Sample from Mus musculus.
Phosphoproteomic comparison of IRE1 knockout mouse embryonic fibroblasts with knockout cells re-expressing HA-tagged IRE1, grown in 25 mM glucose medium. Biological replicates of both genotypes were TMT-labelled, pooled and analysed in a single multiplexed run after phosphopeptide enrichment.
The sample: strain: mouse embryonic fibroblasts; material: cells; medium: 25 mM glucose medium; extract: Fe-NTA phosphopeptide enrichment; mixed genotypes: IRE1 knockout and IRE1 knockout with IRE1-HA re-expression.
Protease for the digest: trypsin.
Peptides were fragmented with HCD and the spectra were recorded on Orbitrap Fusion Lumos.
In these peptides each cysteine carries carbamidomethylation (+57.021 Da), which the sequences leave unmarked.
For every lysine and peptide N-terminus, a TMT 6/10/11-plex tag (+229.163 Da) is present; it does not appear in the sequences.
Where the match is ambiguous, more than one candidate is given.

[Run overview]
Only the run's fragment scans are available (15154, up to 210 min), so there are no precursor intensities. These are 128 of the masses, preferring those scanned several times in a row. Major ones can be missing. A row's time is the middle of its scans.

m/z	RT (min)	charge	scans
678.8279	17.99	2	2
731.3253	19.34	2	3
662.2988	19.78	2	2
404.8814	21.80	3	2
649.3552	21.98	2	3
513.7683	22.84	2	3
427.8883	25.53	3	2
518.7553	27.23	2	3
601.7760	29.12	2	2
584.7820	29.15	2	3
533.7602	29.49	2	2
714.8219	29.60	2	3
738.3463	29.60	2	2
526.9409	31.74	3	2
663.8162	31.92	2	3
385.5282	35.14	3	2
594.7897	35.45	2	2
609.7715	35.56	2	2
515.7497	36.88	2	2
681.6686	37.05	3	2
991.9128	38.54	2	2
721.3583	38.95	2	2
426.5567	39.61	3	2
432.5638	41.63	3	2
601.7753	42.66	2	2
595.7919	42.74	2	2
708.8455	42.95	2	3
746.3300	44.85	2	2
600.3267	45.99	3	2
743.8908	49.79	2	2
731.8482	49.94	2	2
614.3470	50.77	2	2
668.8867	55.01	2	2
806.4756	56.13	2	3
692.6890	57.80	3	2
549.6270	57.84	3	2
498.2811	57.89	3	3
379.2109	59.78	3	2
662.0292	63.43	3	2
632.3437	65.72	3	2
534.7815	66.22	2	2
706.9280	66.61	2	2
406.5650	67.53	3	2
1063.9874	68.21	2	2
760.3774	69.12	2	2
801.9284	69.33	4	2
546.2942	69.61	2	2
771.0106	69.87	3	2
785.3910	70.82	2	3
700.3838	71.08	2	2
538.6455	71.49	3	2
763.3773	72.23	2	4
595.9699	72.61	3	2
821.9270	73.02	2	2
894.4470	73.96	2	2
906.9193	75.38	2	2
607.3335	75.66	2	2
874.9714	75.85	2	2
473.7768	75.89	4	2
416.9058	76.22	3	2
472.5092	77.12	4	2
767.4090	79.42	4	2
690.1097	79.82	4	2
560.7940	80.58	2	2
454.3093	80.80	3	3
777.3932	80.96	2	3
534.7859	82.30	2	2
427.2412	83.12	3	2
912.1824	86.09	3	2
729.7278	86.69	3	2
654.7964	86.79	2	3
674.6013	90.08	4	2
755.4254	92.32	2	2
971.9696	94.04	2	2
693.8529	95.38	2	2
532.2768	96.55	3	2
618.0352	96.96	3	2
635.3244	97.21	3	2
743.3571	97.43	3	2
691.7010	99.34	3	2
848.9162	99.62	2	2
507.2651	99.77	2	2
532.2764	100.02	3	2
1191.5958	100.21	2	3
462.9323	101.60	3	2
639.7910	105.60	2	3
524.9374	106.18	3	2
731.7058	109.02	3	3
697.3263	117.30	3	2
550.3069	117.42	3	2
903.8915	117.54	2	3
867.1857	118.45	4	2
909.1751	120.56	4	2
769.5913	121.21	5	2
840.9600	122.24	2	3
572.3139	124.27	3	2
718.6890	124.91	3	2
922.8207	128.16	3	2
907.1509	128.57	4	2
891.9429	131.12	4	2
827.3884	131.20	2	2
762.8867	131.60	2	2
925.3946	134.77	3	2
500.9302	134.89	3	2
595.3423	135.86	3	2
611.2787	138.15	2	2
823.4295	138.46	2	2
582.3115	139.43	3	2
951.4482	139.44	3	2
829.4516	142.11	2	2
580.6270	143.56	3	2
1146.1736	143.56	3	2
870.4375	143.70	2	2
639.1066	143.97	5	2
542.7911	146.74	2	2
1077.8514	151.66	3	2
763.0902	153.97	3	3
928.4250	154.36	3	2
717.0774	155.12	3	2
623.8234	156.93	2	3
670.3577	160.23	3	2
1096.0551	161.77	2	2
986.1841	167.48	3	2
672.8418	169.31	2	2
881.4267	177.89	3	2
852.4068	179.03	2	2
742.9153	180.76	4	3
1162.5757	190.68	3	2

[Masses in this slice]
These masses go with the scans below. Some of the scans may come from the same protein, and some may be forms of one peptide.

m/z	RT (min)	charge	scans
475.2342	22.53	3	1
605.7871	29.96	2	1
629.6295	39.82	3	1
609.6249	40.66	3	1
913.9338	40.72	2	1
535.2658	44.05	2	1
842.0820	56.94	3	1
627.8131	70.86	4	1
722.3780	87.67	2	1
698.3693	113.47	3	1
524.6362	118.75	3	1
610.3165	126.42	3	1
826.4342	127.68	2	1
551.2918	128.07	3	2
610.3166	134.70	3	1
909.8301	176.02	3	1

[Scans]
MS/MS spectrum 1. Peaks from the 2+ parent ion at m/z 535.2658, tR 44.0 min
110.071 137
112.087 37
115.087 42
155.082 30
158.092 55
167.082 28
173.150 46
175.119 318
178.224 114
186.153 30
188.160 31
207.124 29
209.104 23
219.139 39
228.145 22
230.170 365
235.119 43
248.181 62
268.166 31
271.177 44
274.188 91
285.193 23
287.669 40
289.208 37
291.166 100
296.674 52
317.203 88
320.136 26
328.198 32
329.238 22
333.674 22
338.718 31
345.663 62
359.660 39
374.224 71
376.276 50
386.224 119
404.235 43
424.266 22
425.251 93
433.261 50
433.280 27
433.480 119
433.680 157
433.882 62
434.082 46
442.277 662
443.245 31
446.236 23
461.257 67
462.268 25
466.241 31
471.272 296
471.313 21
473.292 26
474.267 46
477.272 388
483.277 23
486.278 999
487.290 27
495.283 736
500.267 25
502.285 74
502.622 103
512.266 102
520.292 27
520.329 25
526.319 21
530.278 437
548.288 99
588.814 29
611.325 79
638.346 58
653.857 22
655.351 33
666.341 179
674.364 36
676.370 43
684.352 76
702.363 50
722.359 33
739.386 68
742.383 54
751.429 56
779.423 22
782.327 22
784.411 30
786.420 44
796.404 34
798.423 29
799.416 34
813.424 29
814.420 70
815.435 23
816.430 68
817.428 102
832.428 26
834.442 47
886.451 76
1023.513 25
Annotation: y1 +R = 175.119, y4 +PGL = 442.277, b1 +S = 317.203, b2 +G = 374.224, b3 +S = 461.257, b6 +S(ph)PG = 782.327, y1-NH3 = 158.092, y2-NH3 = 271.177, y3-NH3 = 328.198, y4-H2O = 424.266, y4-NH3 = 425.251, y7-H3PO4 = 655.351, b3-H2O = 443.245, b4-H3PO4 = 530.278, b6-H3PO4 = 684.352, a1 = 289.208, a3 = 433.261, precursor-H3PO4^2 = 486.278, PGL internal = 268.166, R-NH3 immonium = 112.087, cleaved tag = 230.170
Possible identities:
1. SGSS(ph)PGLR [0.99]
Source protein: Serine/arginine repetitive matrix protein 2 (Srrm2, Q8BTI8)

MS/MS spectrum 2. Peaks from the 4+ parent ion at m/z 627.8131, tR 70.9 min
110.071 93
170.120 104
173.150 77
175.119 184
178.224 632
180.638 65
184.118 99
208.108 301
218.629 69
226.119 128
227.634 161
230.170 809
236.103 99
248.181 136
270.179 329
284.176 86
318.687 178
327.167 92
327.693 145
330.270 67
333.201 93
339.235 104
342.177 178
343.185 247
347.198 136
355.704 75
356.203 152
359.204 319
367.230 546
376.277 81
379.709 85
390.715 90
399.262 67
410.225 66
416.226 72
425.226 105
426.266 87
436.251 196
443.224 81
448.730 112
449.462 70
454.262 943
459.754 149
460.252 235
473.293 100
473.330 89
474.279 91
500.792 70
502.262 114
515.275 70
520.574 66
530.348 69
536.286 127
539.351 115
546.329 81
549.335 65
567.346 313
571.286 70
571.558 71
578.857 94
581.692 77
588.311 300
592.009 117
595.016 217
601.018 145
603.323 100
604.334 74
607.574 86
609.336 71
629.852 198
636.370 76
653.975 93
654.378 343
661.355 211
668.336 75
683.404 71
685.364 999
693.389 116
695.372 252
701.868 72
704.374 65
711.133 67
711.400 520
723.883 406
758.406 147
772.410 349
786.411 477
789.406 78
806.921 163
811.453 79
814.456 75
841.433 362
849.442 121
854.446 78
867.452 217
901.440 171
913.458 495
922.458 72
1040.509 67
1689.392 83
Annotation: y1 +R = 175.119, y3 +PS = 359.204, y4 +T = 460.252, y5 +Q = 588.311, y6 +P = 685.364, y6^2 = 343.185, y7 +T = 786.411, y8 +D = 901.440, y9^2 +K = 629.852, y10^2 +M = 695.372, y11^2 +G = 723.883, y12^2 +P = 772.410, y12^3 = 515.275, b1 +H = 367.230, b1^2 = 184.118, b2 +S = 454.262, b2^2 = 227.634, b3 +L = 567.346, b3^2 = 284.176, b4 +S = 654.378, b4^2 = 327.693, b5 +G = 711.400, b5^2 = 356.203, y3-NH3 = 342.177, y4-NH3 = 443.224, y5-NH3 = 571.286, y6-NH3 = 668.336, y13-H3PO4^2 = 806.921, y16-H3PO4^2 = 922.458, b2-H2O = 436.251, b2-H2O^2 = 218.629, b3-H2O = 549.335, b4-H2O = 636.370, b4-H2O^2 = 318.687, b5-H2O = 693.389, b5-H2O^2 = 347.198, b6-H2O^2 = 390.715, b7-H3PO4 = 867.452, a1 = 339.235, a2 = 426.266, a3 = 539.351, a5 = 683.404, precursor-H3PO4^4 = 603.323, PQ internal = 226.119, TPQ internal = 327.167, KD internal = 473.293, GMK internal = 546.329, MKD internal = 604.334, GMKD internal = 661.355, PGMKD internal = 758.406, H immonium = 110.071, cleaved tag = 230.170
Possible identities:
1. HSLSGSS(ph)PGMKDTPQTPSR [0.80]
2. HSLSGS(ph)SPGMKDTPQTPSR [0.20]
Too few site-determining ions to place the modification firmly.
Source protein: Serine/arginine repetitive matrix protein 2 (Srrm2, Q8BTI8)

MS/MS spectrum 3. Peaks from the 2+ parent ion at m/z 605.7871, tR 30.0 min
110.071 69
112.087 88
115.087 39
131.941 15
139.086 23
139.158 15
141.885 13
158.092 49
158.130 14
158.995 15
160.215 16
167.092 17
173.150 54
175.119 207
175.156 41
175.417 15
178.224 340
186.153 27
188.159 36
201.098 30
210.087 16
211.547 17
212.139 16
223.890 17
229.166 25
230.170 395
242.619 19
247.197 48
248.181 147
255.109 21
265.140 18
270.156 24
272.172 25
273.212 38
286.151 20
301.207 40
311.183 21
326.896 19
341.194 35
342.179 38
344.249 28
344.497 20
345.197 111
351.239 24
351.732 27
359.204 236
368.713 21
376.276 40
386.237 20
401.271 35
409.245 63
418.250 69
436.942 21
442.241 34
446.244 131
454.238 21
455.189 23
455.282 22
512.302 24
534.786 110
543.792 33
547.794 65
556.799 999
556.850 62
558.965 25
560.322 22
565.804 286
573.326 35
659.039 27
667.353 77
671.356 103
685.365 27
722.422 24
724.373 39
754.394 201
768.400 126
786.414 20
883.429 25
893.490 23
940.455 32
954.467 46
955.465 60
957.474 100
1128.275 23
Annotation: y1 +R = 175.119, y3 +PS = 359.204, b1 +D = 345.197, b2 +T = 446.244, b4 +PQ = 671.356, y1-NH3 = 158.092, y3-H2O = 341.194, y3-NH3 = 342.179, y4-H3PO4 = 442.241, y6-H3PO4 = 667.353, y7-H3PO4 = 768.400, b5-H3PO4 = 754.394, a2 = 418.250, precursor-H3PO4^2 = 556.799, R-NH3 immonium = 112.087, cleaved tag = 230.170
Possible identities:
1. DTPQT(ph)PSR [0.99]
Source protein: Serine/arginine repetitive matrix protein 2 (Srrm2, Q8BTI8)

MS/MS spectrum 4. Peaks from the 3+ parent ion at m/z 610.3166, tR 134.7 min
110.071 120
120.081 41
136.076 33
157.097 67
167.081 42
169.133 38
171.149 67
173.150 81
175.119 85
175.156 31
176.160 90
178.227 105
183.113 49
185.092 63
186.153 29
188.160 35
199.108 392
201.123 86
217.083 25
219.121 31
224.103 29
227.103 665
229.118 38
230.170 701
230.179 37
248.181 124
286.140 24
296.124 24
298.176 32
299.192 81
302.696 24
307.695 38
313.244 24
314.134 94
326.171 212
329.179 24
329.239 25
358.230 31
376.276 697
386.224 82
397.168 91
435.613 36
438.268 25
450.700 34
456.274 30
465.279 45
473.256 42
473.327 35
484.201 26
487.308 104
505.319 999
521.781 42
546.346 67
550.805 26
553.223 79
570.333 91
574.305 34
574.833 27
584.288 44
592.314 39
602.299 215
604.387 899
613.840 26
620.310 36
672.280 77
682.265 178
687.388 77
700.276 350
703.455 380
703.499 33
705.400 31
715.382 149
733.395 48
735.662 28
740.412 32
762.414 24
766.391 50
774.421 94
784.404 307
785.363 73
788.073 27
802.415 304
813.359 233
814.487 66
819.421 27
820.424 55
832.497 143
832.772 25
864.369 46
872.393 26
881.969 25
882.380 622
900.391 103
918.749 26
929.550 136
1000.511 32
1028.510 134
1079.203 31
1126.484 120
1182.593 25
Annotation: y1 +K = 376.276, y2 +E = 505.319, y3 +V = 604.387, y3^2 = 302.696, y4 +V = 703.455, y5 +E = 832.497, y6 +P = 929.550, y6^2 = 465.279, b1 +S(ph) = 397.168, b2 +S = 484.201, b4 +SE = 700.276, b5 +L = 813.359, b6 +S = 900.391, b8 +PE = 1126.484, y2-H2O = 487.308, y5-H2O = 814.487, y6-H2O^2 = 456.274, b2-H3PO4 = 386.224, b3-H3PO4 = 473.256, b3-H2O = 553.223, b4-H3PO4 = 602.299, b4-H2O = 682.265, b5-H3PO4 = 715.382, b6-H3PO4 = 802.415, b6-H2O = 882.380, b8-H3PO4 = 1028.510, a4 = 672.280, a5 = 785.363, a6 = 872.393, SP-CO internal = 157.097, SP-H2O internal = 167.081, LS-H2O internal = 183.113, SP internal = 185.092, PE-CO internal = 199.108, LS internal = 201.123, SE internal = 217.083, PE internal = 227.103, EV internal = 229.118, SPE-H2O internal = 296.124, LSP internal = 298.176, SPE internal = 314.134, PEV internal = 326.171, cleaved tag = 230.170
Possible identities:
1. S(ph)SSELSPEVVEK [0.90]
2. SS(ph)SELSPEVVEK [0.05]
Too few site-determining ions to place the modification firmly.
Source protein: Serine/arginine repetitive matrix protein 2 (Srrm2, Q8BTI8)

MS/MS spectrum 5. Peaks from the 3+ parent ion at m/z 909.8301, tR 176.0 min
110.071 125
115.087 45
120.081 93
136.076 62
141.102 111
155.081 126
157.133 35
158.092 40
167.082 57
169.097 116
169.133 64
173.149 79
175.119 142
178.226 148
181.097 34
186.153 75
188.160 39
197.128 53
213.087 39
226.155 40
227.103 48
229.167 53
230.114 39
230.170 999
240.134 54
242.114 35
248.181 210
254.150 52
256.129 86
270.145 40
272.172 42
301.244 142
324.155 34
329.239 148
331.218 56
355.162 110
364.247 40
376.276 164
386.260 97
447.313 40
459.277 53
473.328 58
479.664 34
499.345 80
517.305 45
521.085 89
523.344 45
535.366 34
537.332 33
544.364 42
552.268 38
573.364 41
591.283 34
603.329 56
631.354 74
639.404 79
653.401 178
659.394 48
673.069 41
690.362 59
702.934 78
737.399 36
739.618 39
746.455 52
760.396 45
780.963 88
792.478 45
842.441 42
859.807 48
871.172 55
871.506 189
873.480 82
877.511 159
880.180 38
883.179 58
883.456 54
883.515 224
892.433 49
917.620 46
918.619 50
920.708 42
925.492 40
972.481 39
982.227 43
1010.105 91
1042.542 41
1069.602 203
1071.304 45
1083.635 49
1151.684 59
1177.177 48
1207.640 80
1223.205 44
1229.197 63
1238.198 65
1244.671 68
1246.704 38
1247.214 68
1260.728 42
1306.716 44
Annotation: y1 +R = 175.119, y5 = 631.354, y6 +E = 760.396, y7 +L = 873.480, y9 +PV = 1069.602, b1 +V = 329.239, b2 +G = 386.260, b3 +L = 499.345, b8^2 = 653.401, b9^2 +V = 702.934, b10^2 +S = 746.455, y1-NH3 = 158.092, b11-H3PO4^2 = 780.963, a1 = 301.244, F immonium = 120.081, cleaved tag = 230.170
Possible identities:
1. VGLFSSQKVSS(ph)PVLETVQQR [0.95]
Source protein: Serine/arginine repetitive matrix protein 2 (Srrm2, Q8BTI8)

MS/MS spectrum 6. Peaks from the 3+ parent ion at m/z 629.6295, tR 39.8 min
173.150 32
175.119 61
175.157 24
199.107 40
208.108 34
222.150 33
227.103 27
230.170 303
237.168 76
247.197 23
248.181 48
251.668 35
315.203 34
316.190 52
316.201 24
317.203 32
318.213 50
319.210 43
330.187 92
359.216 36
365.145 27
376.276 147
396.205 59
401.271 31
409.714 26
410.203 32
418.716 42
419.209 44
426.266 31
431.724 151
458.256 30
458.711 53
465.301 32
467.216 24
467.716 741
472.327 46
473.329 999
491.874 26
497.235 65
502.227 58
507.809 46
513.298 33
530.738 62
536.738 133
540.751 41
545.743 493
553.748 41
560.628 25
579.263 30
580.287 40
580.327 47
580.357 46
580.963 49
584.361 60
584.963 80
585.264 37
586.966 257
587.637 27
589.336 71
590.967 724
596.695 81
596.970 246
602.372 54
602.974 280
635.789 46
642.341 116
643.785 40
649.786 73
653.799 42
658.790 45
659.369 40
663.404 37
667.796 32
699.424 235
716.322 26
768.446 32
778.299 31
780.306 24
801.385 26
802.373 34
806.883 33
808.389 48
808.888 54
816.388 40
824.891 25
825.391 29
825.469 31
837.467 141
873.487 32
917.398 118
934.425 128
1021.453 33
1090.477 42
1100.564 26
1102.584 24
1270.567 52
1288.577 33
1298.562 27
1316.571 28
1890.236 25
Annotation: y1 +K = 376.276, y2 +P = 473.329, y2^2 = 237.168, y3 +E = 602.372, y4 +P = 699.424, b2^2 +GR = 222.150, b4 +SE = 659.369, b4^2 = 330.187, b5^2 +C = 410.203, b6 +D = 934.425, b6^2 = 467.716, b7 +S = 1021.453, y3-H2O = 584.361, y5-H3PO4 = 768.446, b2-NH3 = 426.266, b3-NH3 = 513.298, b4-NH3 = 642.341, b5-H2O = 801.385, b5-NH3 = 802.373, b6-NH3 = 917.398, b6-H2O^2 = 458.711, b7-H2O^2 = 502.227, b8-H3PO4 = 1090.477, b8-H3PO4^2 = 545.743, b10-H3PO4 = 1316.571, b10-H3PO4^2 = 658.790, precursor-H3PO4^3 = 596.970, PE-CO internal = 199.107, PE internal = 227.103, cleaved tag = 230.170
Possible identities:
1. GRSECDSS(ph)PEPK [0.80]
2. GRSECDS(ph)SPEPK [0.20]
Too few site-determining ions to place the modification firmly.
Source protein: Serine/arginine repetitive matrix protein 2 (Srrm2, Q8BTI8)

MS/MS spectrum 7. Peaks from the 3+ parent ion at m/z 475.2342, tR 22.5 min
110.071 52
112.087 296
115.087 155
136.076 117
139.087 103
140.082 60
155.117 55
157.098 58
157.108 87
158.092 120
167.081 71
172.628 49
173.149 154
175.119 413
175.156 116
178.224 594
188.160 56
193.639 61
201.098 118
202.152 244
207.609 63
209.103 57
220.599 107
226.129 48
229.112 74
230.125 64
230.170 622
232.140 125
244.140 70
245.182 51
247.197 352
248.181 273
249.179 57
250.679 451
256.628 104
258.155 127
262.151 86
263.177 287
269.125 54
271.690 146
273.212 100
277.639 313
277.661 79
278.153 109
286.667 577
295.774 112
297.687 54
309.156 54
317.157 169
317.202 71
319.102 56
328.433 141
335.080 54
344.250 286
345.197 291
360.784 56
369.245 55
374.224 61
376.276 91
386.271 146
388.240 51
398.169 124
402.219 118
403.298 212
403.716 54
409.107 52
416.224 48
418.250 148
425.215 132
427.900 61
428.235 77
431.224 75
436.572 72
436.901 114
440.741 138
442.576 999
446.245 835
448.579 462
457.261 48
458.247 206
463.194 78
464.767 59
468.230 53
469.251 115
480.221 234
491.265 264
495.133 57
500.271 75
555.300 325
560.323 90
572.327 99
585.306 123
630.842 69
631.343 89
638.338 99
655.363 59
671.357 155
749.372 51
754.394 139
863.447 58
Against scan 3, the neutral mass is about 213.12 Da heavier. Shared peaks include that scan's b1, b2, b4 and y1. Shifted by that mass: scan 3's y3 to 572.327 (y5 here).
Annotation: y1 +R = 175.119, y2 +G = 232.140, y3 +R = 388.240, y5 +PS = 572.327, y5^2 = 286.667, b1 +D = 345.197, b2 +T = 446.245, b4 +PQ = 671.357, y1-H2O = 157.108, y1-NH3 = 158.092, y4-H2O = 457.261, y4-NH3 = 458.247, y5-NH3 = 555.300, y5-H2O^2 = 277.661, y5-NH3^2 = 278.153, y6-H3PO4 = 655.363, y8-H3PO4^2 = 440.741, y9-H3PO4^2 = 491.265, b2-H2O = 428.235, b5-H3PO4 = 754.394, a1 = 317.202, a2 = 418.250, precursor-H3PO4^3 = 442.576, R-NH3 immonium = 112.087, cleaved tag = 230.170
Possible identities:
1. DTPQT(ph)PSRGR [0.99]
Source protein: Serine/arginine repetitive matrix protein 2 (Srrm2, Q8BTI8)

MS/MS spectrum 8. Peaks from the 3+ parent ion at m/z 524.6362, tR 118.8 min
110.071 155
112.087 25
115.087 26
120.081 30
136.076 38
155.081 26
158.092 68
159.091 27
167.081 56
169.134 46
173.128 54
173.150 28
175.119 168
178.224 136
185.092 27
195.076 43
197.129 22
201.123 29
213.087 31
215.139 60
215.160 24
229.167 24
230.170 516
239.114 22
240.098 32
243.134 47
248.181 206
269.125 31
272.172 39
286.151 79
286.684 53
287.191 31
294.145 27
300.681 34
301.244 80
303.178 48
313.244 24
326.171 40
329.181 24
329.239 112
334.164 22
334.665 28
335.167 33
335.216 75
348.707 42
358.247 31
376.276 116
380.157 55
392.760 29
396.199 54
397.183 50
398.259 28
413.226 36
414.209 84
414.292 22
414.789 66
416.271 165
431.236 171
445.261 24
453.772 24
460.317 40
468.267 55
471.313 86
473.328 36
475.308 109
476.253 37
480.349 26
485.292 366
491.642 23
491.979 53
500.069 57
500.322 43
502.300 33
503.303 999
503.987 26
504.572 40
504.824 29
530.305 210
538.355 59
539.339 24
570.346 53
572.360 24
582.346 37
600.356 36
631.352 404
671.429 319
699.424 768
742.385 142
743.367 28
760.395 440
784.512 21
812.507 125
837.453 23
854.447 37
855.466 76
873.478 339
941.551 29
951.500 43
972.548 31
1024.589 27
Compared with scan 5, this peptide measures about 1155.58 Da lighter. Recurring here: that scan's b1, y1, y5, y6 and y7.
Annotation: y1 +R = 175.119, y2 +Q = 303.178, y3 +Q = 431.236, y4 +V = 530.305, y5 +T = 631.352, y6 +E = 760.395, y7 +L = 873.478, y8 +V = 972.548, b1 +V = 329.239, b2 +S = 416.271, b3 +S = 503.303, b4 +P = 600.356, b5 +V = 699.424, b6 +L = 812.507, b7 +E = 941.551, y1-NH3 = 158.092, y2-NH3 = 286.151, y3-H2O = 413.226, y3-NH3 = 414.209, y6-H2O = 742.385, y6-NH3 = 743.367, y7-H2O = 855.466, b2-H2O = 398.259, b3-H2O = 485.292, b4-H2O = 582.346, b8-H2O = 1024.589, a1 = 301.244, a3 = 475.308, a4 = 572.360, a5 = 671.429, a6 = 784.512, SP-H2O internal = 167.081, PV-CO internal = 169.134, TV-CO internal = 173.128, SP internal = 185.092, PV internal = 197.129, TV internal = 201.123, LE-CO internal = 215.139, LE internal = 243.134, TVQ internal = 329.181, R-NH3 immonium = 112.087, cleaved tag = 230.170
Possible identities:
1. VSSPVLETVQQR [0.99]
Source protein: Serine/arginine repetitive matrix protein 2 (Srrm2, Q8BTI8)

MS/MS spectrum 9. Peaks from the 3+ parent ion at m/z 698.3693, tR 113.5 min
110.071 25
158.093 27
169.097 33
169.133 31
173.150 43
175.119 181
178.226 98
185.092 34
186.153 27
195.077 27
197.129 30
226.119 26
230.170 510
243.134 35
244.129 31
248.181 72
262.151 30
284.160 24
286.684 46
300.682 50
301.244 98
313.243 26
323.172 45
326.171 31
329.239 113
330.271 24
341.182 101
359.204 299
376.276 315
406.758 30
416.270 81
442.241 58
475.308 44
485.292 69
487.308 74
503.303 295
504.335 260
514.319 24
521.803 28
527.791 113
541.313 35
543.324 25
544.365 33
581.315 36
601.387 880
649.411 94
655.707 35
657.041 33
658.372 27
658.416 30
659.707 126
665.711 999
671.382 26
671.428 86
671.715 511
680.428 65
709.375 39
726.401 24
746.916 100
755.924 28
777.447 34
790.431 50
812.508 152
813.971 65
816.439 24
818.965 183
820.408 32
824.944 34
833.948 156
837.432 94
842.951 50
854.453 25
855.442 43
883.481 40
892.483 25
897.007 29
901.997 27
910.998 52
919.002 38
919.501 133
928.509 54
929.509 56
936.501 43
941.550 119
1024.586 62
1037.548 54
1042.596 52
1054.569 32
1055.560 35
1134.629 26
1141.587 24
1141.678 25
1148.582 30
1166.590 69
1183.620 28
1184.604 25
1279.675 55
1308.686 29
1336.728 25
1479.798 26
Compared with scan 8, the neutral mass is about 521.20 Da heavier. Recurring here: that scan's b1, b2, b3, b6, b7 and y1.
Annotation: y1 +R = 175.119, y2 +S = 262.151, y3 +P = 359.204, b1 +V = 329.239, b2 +S = 416.270, b3 +S = 503.303, b6 +PVL = 812.508, b7 +E = 941.550, b8 +T = 1042.596, b12^2 = 777.447, y1-NH3 = 158.093, y4-H3PO4 = 442.241, y6-H3PO4 = 726.401, y7-H3PO4 = 854.453, y9-H3PO4 = 1054.569, y9-H3PO4^2 = 527.791, y10-H3PO4 = 1183.620, y13-H3PO4^2 = 746.916, y14-H3PO4^2 = 790.431, y15-H3PO4^2 = 833.948, b3-H2O = 485.292, b8-H2O = 1024.586, b13-H3PO4^2 = 818.965, a1 = 301.244, a3 = 475.308, precursor-H3PO4^3 = 665.711, SPV internal = 284.160, cleaved tag = 230.170
Possible identities:
1. VSSPVLETVQQRT(ph)PSR [0.99]
Source protein: Serine/arginine repetitive matrix protein 2 (Srrm2, Q8BTI8)

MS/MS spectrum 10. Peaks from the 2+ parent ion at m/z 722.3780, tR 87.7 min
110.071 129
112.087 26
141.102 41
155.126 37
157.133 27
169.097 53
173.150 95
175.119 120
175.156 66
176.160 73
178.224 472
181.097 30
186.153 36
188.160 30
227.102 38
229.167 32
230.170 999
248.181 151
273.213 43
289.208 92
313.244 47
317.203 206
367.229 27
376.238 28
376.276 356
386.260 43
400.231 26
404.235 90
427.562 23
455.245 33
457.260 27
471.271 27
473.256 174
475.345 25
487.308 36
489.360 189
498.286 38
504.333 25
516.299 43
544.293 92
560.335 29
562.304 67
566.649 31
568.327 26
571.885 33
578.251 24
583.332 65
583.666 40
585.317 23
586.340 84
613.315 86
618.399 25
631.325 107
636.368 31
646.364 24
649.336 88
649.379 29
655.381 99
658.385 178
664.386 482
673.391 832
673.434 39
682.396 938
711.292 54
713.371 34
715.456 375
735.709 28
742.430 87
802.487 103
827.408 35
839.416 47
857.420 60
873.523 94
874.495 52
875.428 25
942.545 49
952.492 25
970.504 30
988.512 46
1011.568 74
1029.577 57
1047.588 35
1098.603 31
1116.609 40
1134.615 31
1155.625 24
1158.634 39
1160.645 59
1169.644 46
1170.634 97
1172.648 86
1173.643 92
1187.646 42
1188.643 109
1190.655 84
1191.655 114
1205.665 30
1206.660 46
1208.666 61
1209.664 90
Annotation: y1 +K = 376.276, y2 +L = 489.360, y3 +E = 618.399, y4 +P = 715.456, y5 +S = 802.487, y6 +A = 873.523, b1 +S = 317.203, b2 +S = 404.235, y7-H3PO4 = 942.545, y8-H3PO4 = 1029.577, b3-H3PO4 = 473.256, b4-H3PO4 = 544.293, b5-H3PO4 = 631.325, b5-H2O = 711.292, b7-H3PO4 = 857.420, b8-H3PO4 = 970.504, a1 = 289.208, a2 = 376.238, precursor-H3PO4^2 = 673.391, precursor-H2O^2 = 713.371, cleaved tag = 230.170
Possible identities:
1. SSS(ph)ASPELK [0.98]
Source protein: Serine/arginine repetitive matrix protein 2 (Srrm2, Q8BTI8)

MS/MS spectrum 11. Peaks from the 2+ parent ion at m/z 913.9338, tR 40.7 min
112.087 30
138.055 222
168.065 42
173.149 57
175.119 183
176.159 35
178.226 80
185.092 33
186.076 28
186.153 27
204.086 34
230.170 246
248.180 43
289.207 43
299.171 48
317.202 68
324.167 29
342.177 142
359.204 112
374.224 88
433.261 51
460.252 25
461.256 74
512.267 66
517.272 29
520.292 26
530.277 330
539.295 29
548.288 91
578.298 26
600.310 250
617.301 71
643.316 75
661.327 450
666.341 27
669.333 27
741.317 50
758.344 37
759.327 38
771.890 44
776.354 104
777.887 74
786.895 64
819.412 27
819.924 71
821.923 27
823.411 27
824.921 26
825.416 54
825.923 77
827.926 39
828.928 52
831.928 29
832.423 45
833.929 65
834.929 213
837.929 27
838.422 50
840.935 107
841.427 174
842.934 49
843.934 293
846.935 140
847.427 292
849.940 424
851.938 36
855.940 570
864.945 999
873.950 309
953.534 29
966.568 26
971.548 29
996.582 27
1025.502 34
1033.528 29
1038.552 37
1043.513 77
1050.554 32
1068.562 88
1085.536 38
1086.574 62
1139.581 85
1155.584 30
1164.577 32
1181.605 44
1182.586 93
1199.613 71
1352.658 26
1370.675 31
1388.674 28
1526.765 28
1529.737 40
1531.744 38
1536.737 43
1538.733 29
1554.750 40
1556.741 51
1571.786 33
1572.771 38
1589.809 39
Relative to scan 1, the neutral mass is about 757.34 Da heavier. Shared peaks include scan 1's b1, b2, b3 and y1. Moved by the same mass: scan 1's y4 to 1199.613 (y12 here).
Annotation: y1 +R = 175.119, y3 +PS = 359.204, y4 +T = 460.252, y5 +G = 517.272, y7 +GS = 661.327, y8 +D = 776.354, y12 = 1199.613, y12^2 = 600.310, b1 +S = 317.202, b2 +G = 374.224, b3 +S = 461.256, y3-NH3 = 342.177, y7-H2O = 643.316, y8-H2O = 758.344, y8-NH3 = 759.327, y11-NH3 = 1085.536, y12-H2O = 1181.605, y12-NH3 = 1182.586, b4-H3PO4 = 530.277, b8-H3PO4 = 953.534, b9-H3PO4 = 1068.562, b13-H3PO4 = 1370.675, b15-H3PO4^2 = 777.887, a1 = 289.207, a3 = 433.261, precursor-H3PO4^2 = 864.945, PGLRD internal = 539.295, R-NH3 immonium = 112.087, cleaved tag = 230.170
Possible identities:
1. SGSS(ph)PGLRDGSGTPSR [0.99]
Source protein: Serine/arginine repetitive matrix protein 2 (Srrm2, Q8BTI8)

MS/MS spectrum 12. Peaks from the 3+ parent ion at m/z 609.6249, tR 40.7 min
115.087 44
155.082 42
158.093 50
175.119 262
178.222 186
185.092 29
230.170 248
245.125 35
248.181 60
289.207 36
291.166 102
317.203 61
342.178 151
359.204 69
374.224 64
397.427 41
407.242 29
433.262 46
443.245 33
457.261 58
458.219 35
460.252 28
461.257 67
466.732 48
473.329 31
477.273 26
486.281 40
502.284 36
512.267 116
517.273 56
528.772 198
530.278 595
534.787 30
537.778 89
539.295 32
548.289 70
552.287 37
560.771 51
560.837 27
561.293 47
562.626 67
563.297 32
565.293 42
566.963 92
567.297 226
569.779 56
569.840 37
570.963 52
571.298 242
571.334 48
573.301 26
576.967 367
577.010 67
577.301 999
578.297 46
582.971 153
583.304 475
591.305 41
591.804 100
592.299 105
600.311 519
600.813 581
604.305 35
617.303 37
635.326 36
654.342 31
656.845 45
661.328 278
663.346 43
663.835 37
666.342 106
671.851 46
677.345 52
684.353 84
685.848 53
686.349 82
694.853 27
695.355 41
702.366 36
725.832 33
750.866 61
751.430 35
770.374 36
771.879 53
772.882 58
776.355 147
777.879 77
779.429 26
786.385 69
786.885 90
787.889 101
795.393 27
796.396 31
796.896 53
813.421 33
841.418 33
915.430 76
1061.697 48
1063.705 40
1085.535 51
The same neutral mass as scan 11, in a different charge state and at about the same time. Recurring here: that scan's b3, y1, y3, y4, y5, y7, y8 and y12^2.
Annotation: y1 +R = 175.119, y3 +PS = 359.204, y4 +T = 460.252, y5 +G = 517.273, y6 +S = 604.305, y7 +G = 661.328, y8 +D = 776.355, y9^2 +R = 466.732, y12^2 +PGL = 600.311, b1 +S = 317.203, b2 +G = 374.224, b3 +S = 461.257, y1-NH3 = 158.093, y2-NH3 = 245.125, y3-NH3 = 342.178, y9-NH3 = 915.430, y9-NH3^2 = 458.219, y11-NH3 = 1085.535, y12-H2O^2 = 591.305, b3-H2O = 443.245, b4-H3PO4 = 530.278, b6-H3PO4 = 684.353, b8-H3PO4^2 = 477.273, b9-H3PO4^2 = 534.787, b10-H3PO4^2 = 563.297, b12-H3PO4^2 = 635.326, b13-H3PO4^2 = 685.848, b13-H2O^2 = 725.832, a1 = 289.207, a3 = 433.262, precursor-H3PO4^3 = 576.967, PGLRD internal = 539.295, cleaved tag = 230.170, y12^2 isotope = 600.813, b13-H3PO4^2 isotope = 686.349
Possible identities:
1. SGSS(ph)PGLRDGSGTPSR [0.98]
Source protein: Serine/arginine repetitive matrix protein 2 (Srrm2, Q8BTI8)

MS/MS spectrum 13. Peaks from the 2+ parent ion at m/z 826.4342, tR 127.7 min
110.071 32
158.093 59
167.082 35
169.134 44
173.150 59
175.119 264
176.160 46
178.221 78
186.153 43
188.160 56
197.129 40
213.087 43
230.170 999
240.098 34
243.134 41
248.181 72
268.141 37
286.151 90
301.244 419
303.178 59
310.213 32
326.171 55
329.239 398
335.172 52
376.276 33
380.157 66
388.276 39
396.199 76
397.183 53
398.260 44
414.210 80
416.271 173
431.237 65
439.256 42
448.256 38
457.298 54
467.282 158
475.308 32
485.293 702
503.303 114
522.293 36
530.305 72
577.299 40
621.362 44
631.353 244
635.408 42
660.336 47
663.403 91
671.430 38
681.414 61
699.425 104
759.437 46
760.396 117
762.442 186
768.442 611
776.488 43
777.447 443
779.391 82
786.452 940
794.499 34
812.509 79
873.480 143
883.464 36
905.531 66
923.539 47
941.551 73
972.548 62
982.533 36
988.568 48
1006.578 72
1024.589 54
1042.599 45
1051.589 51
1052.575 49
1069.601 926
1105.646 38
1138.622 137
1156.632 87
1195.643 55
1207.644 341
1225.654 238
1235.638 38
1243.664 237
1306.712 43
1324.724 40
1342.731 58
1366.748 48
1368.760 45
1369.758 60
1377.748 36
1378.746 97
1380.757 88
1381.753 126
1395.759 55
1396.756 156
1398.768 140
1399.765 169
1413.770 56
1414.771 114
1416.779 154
Against scan 8, this peptide measures about 79.97 Da heavier. Shared peaks include scan 8's y1, y2, y3, y4, y5, y6, y7 and y8. Shifted by that mass: scan 8's b5 to 779.391.
Annotation: y1 +R = 175.119, y2 +Q = 303.178, y3 +Q = 431.237, y4 +V = 530.305, y5 +T = 631.353, y6 +E = 760.396, y7 +L = 873.480, y8 +V = 972.548, y9 +P = 1069.601, b1 +V = 329.239, b2 +S = 416.271, b5 +S(ph)PV = 779.391, y1-NH3 = 158.093, y2-NH3 = 286.151, y3-NH3 = 414.210, y9-H2O = 1051.589, y9-NH3 = 1052.575, y10-H3PO4 = 1138.622, y11-H3PO4 = 1225.654, b2-H2O = 398.260, b3-H3PO4 = 485.293, b5-H3PO4 = 681.414, b6-H3PO4 = 794.499, b7-H3PO4 = 923.539, b8-H3PO4 = 1024.589, a1 = 301.244, a2 = 388.276, precursor-H3PO4^2 = 777.447, PV-CO internal = 169.134, PV internal = 197.129, LE internal = 243.134, PVL internal = 310.213, PVLE internal = 439.256, cleaved tag = 230.170
Possible identities:
1. VSS(ph)PVLETVQQR [0.98]
Source protein: Serine/arginine repetitive matrix protein 2 (Srrm2, Q8BTI8)

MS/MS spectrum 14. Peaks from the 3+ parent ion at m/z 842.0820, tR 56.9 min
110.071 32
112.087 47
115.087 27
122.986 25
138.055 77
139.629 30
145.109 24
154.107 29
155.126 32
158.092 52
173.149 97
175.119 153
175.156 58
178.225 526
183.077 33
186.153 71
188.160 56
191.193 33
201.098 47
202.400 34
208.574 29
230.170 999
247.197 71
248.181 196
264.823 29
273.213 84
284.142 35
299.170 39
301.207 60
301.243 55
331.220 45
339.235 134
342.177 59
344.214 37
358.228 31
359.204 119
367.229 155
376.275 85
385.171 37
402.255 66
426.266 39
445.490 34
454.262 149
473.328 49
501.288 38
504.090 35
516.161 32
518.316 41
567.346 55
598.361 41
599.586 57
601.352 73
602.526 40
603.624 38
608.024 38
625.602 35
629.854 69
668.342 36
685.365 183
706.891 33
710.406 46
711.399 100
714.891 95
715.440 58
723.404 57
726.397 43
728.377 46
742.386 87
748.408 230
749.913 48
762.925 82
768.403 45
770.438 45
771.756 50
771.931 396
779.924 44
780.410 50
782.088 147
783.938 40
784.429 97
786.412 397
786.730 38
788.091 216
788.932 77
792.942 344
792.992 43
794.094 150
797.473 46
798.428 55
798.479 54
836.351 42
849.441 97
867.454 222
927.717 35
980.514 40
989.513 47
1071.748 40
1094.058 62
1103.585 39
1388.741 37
Annotation: y1 +R = 175.119, y3 +PS = 359.204, y6 +PQT = 685.365, y7 +T = 786.412, y9^2 +KD = 629.854, y12^2 +PGM(ox) = 780.410, b1 +H = 367.229, b2 +S = 454.262, b3 +L = 567.346, b5 +SG = 711.399, b6 +S = 798.428, y1-NH3 = 158.092, y3-NH3 = 342.177, y6-NH3 = 668.342, y7-H2O = 768.403, y12-CH4SO^2 = 748.408, b7-H3PO4 = 867.454, a1 = 339.235, a2 = 426.266, a6 = 770.438, H immonium = 110.071, R-NH3 immonium = 112.087, cleaved tag = 230.170
Possible identities:
1. HSLSGSS(ph)PGM(ox)KDTPQTPSR [0.95]
Source protein: Serine/arginine repetitive matrix protein 2 (Srrm2, Q8BTI8)

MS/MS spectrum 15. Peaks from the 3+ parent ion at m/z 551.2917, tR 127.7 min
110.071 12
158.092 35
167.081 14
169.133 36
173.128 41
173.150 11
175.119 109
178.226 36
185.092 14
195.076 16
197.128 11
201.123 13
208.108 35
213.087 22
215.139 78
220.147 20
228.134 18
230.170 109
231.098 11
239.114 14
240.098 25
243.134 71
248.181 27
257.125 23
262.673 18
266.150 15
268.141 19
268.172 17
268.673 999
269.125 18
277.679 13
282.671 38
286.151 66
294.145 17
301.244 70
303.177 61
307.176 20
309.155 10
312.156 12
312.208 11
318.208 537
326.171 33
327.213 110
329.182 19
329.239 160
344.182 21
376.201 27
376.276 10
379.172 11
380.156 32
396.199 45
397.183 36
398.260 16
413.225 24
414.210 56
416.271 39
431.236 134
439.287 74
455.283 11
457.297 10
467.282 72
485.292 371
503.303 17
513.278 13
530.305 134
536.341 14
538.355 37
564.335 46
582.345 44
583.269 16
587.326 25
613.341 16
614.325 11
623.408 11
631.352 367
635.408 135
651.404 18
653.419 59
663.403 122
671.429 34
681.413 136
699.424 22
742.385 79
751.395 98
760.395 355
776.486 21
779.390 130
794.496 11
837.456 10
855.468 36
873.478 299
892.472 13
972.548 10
The same neutral mass as scan 13, in a different charge state and at about the same time. The peaks in common include scan 13's y1, y2, y3, y4, y5, y6, y7 and y8.
Annotation: y1 +R = 175.119, y2 +Q = 303.177, y3 +Q = 431.236, y4 +V = 530.305, y5 +T = 631.352, y6 +E = 760.395, y7 +L = 873.478, y8 +V = 972.548, b1 +V = 329.239, b2 +S = 416.271, b3 +S(ph) = 583.269, b5 +PV = 779.390, b6 +L = 892.472, y1-NH3 = 158.092, y2-NH3 = 286.151, y3-H2O = 413.225, y3-NH3 = 414.210, y4-NH3 = 513.278, y5-H2O = 613.341, y5-NH3 = 614.325, y5-H2O^2 = 307.176, y6-H2O = 742.385, y7-H2O = 855.468, b2-H2O = 398.260, b3-H3PO4 = 485.292, b4-H3PO4 = 582.345, b5-H3PO4 = 681.413, b6-H3PO4 = 794.496, a1 = 301.244, a5 = 751.395, PV-CO internal = 169.133, TV-CO internal = 173.128, PV internal = 197.128, TV internal = 201.123, ET-H2O internal = 213.087, LE-CO internal = 215.139, VQ internal = 228.134, ET internal = 231.098, LE internal = 243.134, QQ internal = 257.125, LET-H2O internal = 326.171, TVQ internal = 329.182, LET internal = 344.182, cleaved tag = 230.170
Possible identities:
1. VSS(ph)PVLETVQQR [0.98]
Source protein: Serine/arginine repetitive matrix protein 2 (Srrm2, Q8BTI8)

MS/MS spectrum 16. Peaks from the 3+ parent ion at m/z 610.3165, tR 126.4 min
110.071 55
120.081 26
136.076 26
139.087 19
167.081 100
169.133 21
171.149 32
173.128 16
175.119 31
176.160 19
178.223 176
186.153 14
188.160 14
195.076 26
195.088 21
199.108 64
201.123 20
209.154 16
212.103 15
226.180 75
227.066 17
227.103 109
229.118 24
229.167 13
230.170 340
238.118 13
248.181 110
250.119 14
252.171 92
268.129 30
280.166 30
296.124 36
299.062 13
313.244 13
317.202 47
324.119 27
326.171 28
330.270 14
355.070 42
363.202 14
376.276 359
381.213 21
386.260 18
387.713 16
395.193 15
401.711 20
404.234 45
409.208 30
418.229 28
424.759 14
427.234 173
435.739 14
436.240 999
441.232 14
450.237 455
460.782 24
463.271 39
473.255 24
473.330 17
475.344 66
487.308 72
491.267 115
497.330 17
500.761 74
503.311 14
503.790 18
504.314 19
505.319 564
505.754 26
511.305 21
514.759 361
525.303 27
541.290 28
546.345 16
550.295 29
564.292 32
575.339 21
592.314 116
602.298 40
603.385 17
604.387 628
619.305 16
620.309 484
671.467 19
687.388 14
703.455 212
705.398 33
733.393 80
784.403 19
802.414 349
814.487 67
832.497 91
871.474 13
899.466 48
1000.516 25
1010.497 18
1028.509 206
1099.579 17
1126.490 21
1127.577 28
The same precursor as scan 4, but 8 min earlier. A modification may sit on another residue here, which would move the fragments between the two sites. Shared peaks include that scan's b8, y1, y2, y3, y4 and y5.
Annotation: y1 +K = 376.276, y2 +E = 505.319, y3 +V = 604.387, y4 +V = 703.455, y5 +E = 832.497, b1 +S = 317.202, b2 +S = 404.234, b3 +S = 491.267, b4 +E = 620.309, b5 +L = 733.393, b8 +S(ph)PE = 1126.490, y2-H2O = 487.308, y5-H2O = 814.487, b3-H2O = 473.255, b4-H2O = 602.298, b6-H3PO4 = 802.414, b7-H3PO4 = 899.466, b8-H3PO4 = 1028.509, b9-H3PO4 = 1127.577, a3 = 463.271, a4 = 592.314, a5 = 705.398, PE-CO internal = 199.108, EV-CO internal = 201.123, PE internal = 227.103, EV internal = 229.118, PEV internal = 326.171, cleaved tag = 230.170
Possible identities:
1. SSSELS(ph)PEVVEK [0.99]
Source protein: Serine/arginine repetitive matrix protein 2 (Srrm2, Q8BTI8)

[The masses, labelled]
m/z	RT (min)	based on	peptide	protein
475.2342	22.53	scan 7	DTPQT(ph)PSRGR	Srrm2
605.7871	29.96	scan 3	DTPQT(ph)PSR	Srrm2
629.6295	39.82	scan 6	GRSECDSS(ph)PEPK (site uncertain)	Srrm2
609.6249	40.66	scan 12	SGSS(ph)PGLRDGSGTPSR	Srrm2
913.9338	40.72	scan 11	SGSS(ph)PGLRDGSGTPSR	Srrm2
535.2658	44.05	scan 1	SGSS(ph)PGLR	Srrm2
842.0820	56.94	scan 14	HSLSGSS(ph)PGM(ox)KDTPQTPSR	Srrm2
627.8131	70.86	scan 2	HSLSGSS(ph)PGMKDTPQTPSR (site uncertain)	Srrm2
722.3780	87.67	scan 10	SSS(ph)ASPELK	Srrm2
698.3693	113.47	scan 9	VSSPVLETVQQRT(ph)PSR	Srrm2
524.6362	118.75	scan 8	VSSPVLETVQQR	Srrm2
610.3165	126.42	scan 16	SSSELS(ph)PEVVEK	Srrm2
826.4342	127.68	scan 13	VSS(ph)PVLETVQQR	Srrm2
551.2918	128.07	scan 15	VSS(ph)PVLETVQQR	Srrm2
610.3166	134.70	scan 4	S(ph)SSELSPEVVEK (site uncertain)	Srrm2
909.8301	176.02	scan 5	VGLFSSQKVSS(ph)PVLETVQQR	Srrm2

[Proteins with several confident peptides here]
- Scans 1, 2, 3, 4, 5, 6, 7, 8, 9, 10, 11, 12, 13, 14, 15 and 16: 11 peptides of Serine/arginine repetitive matrix protein 2 (Srrm2, Q8BTI8). These scans cover residues 1338-1373, 1376-1384 and 1397-1443 of its 2703 residues.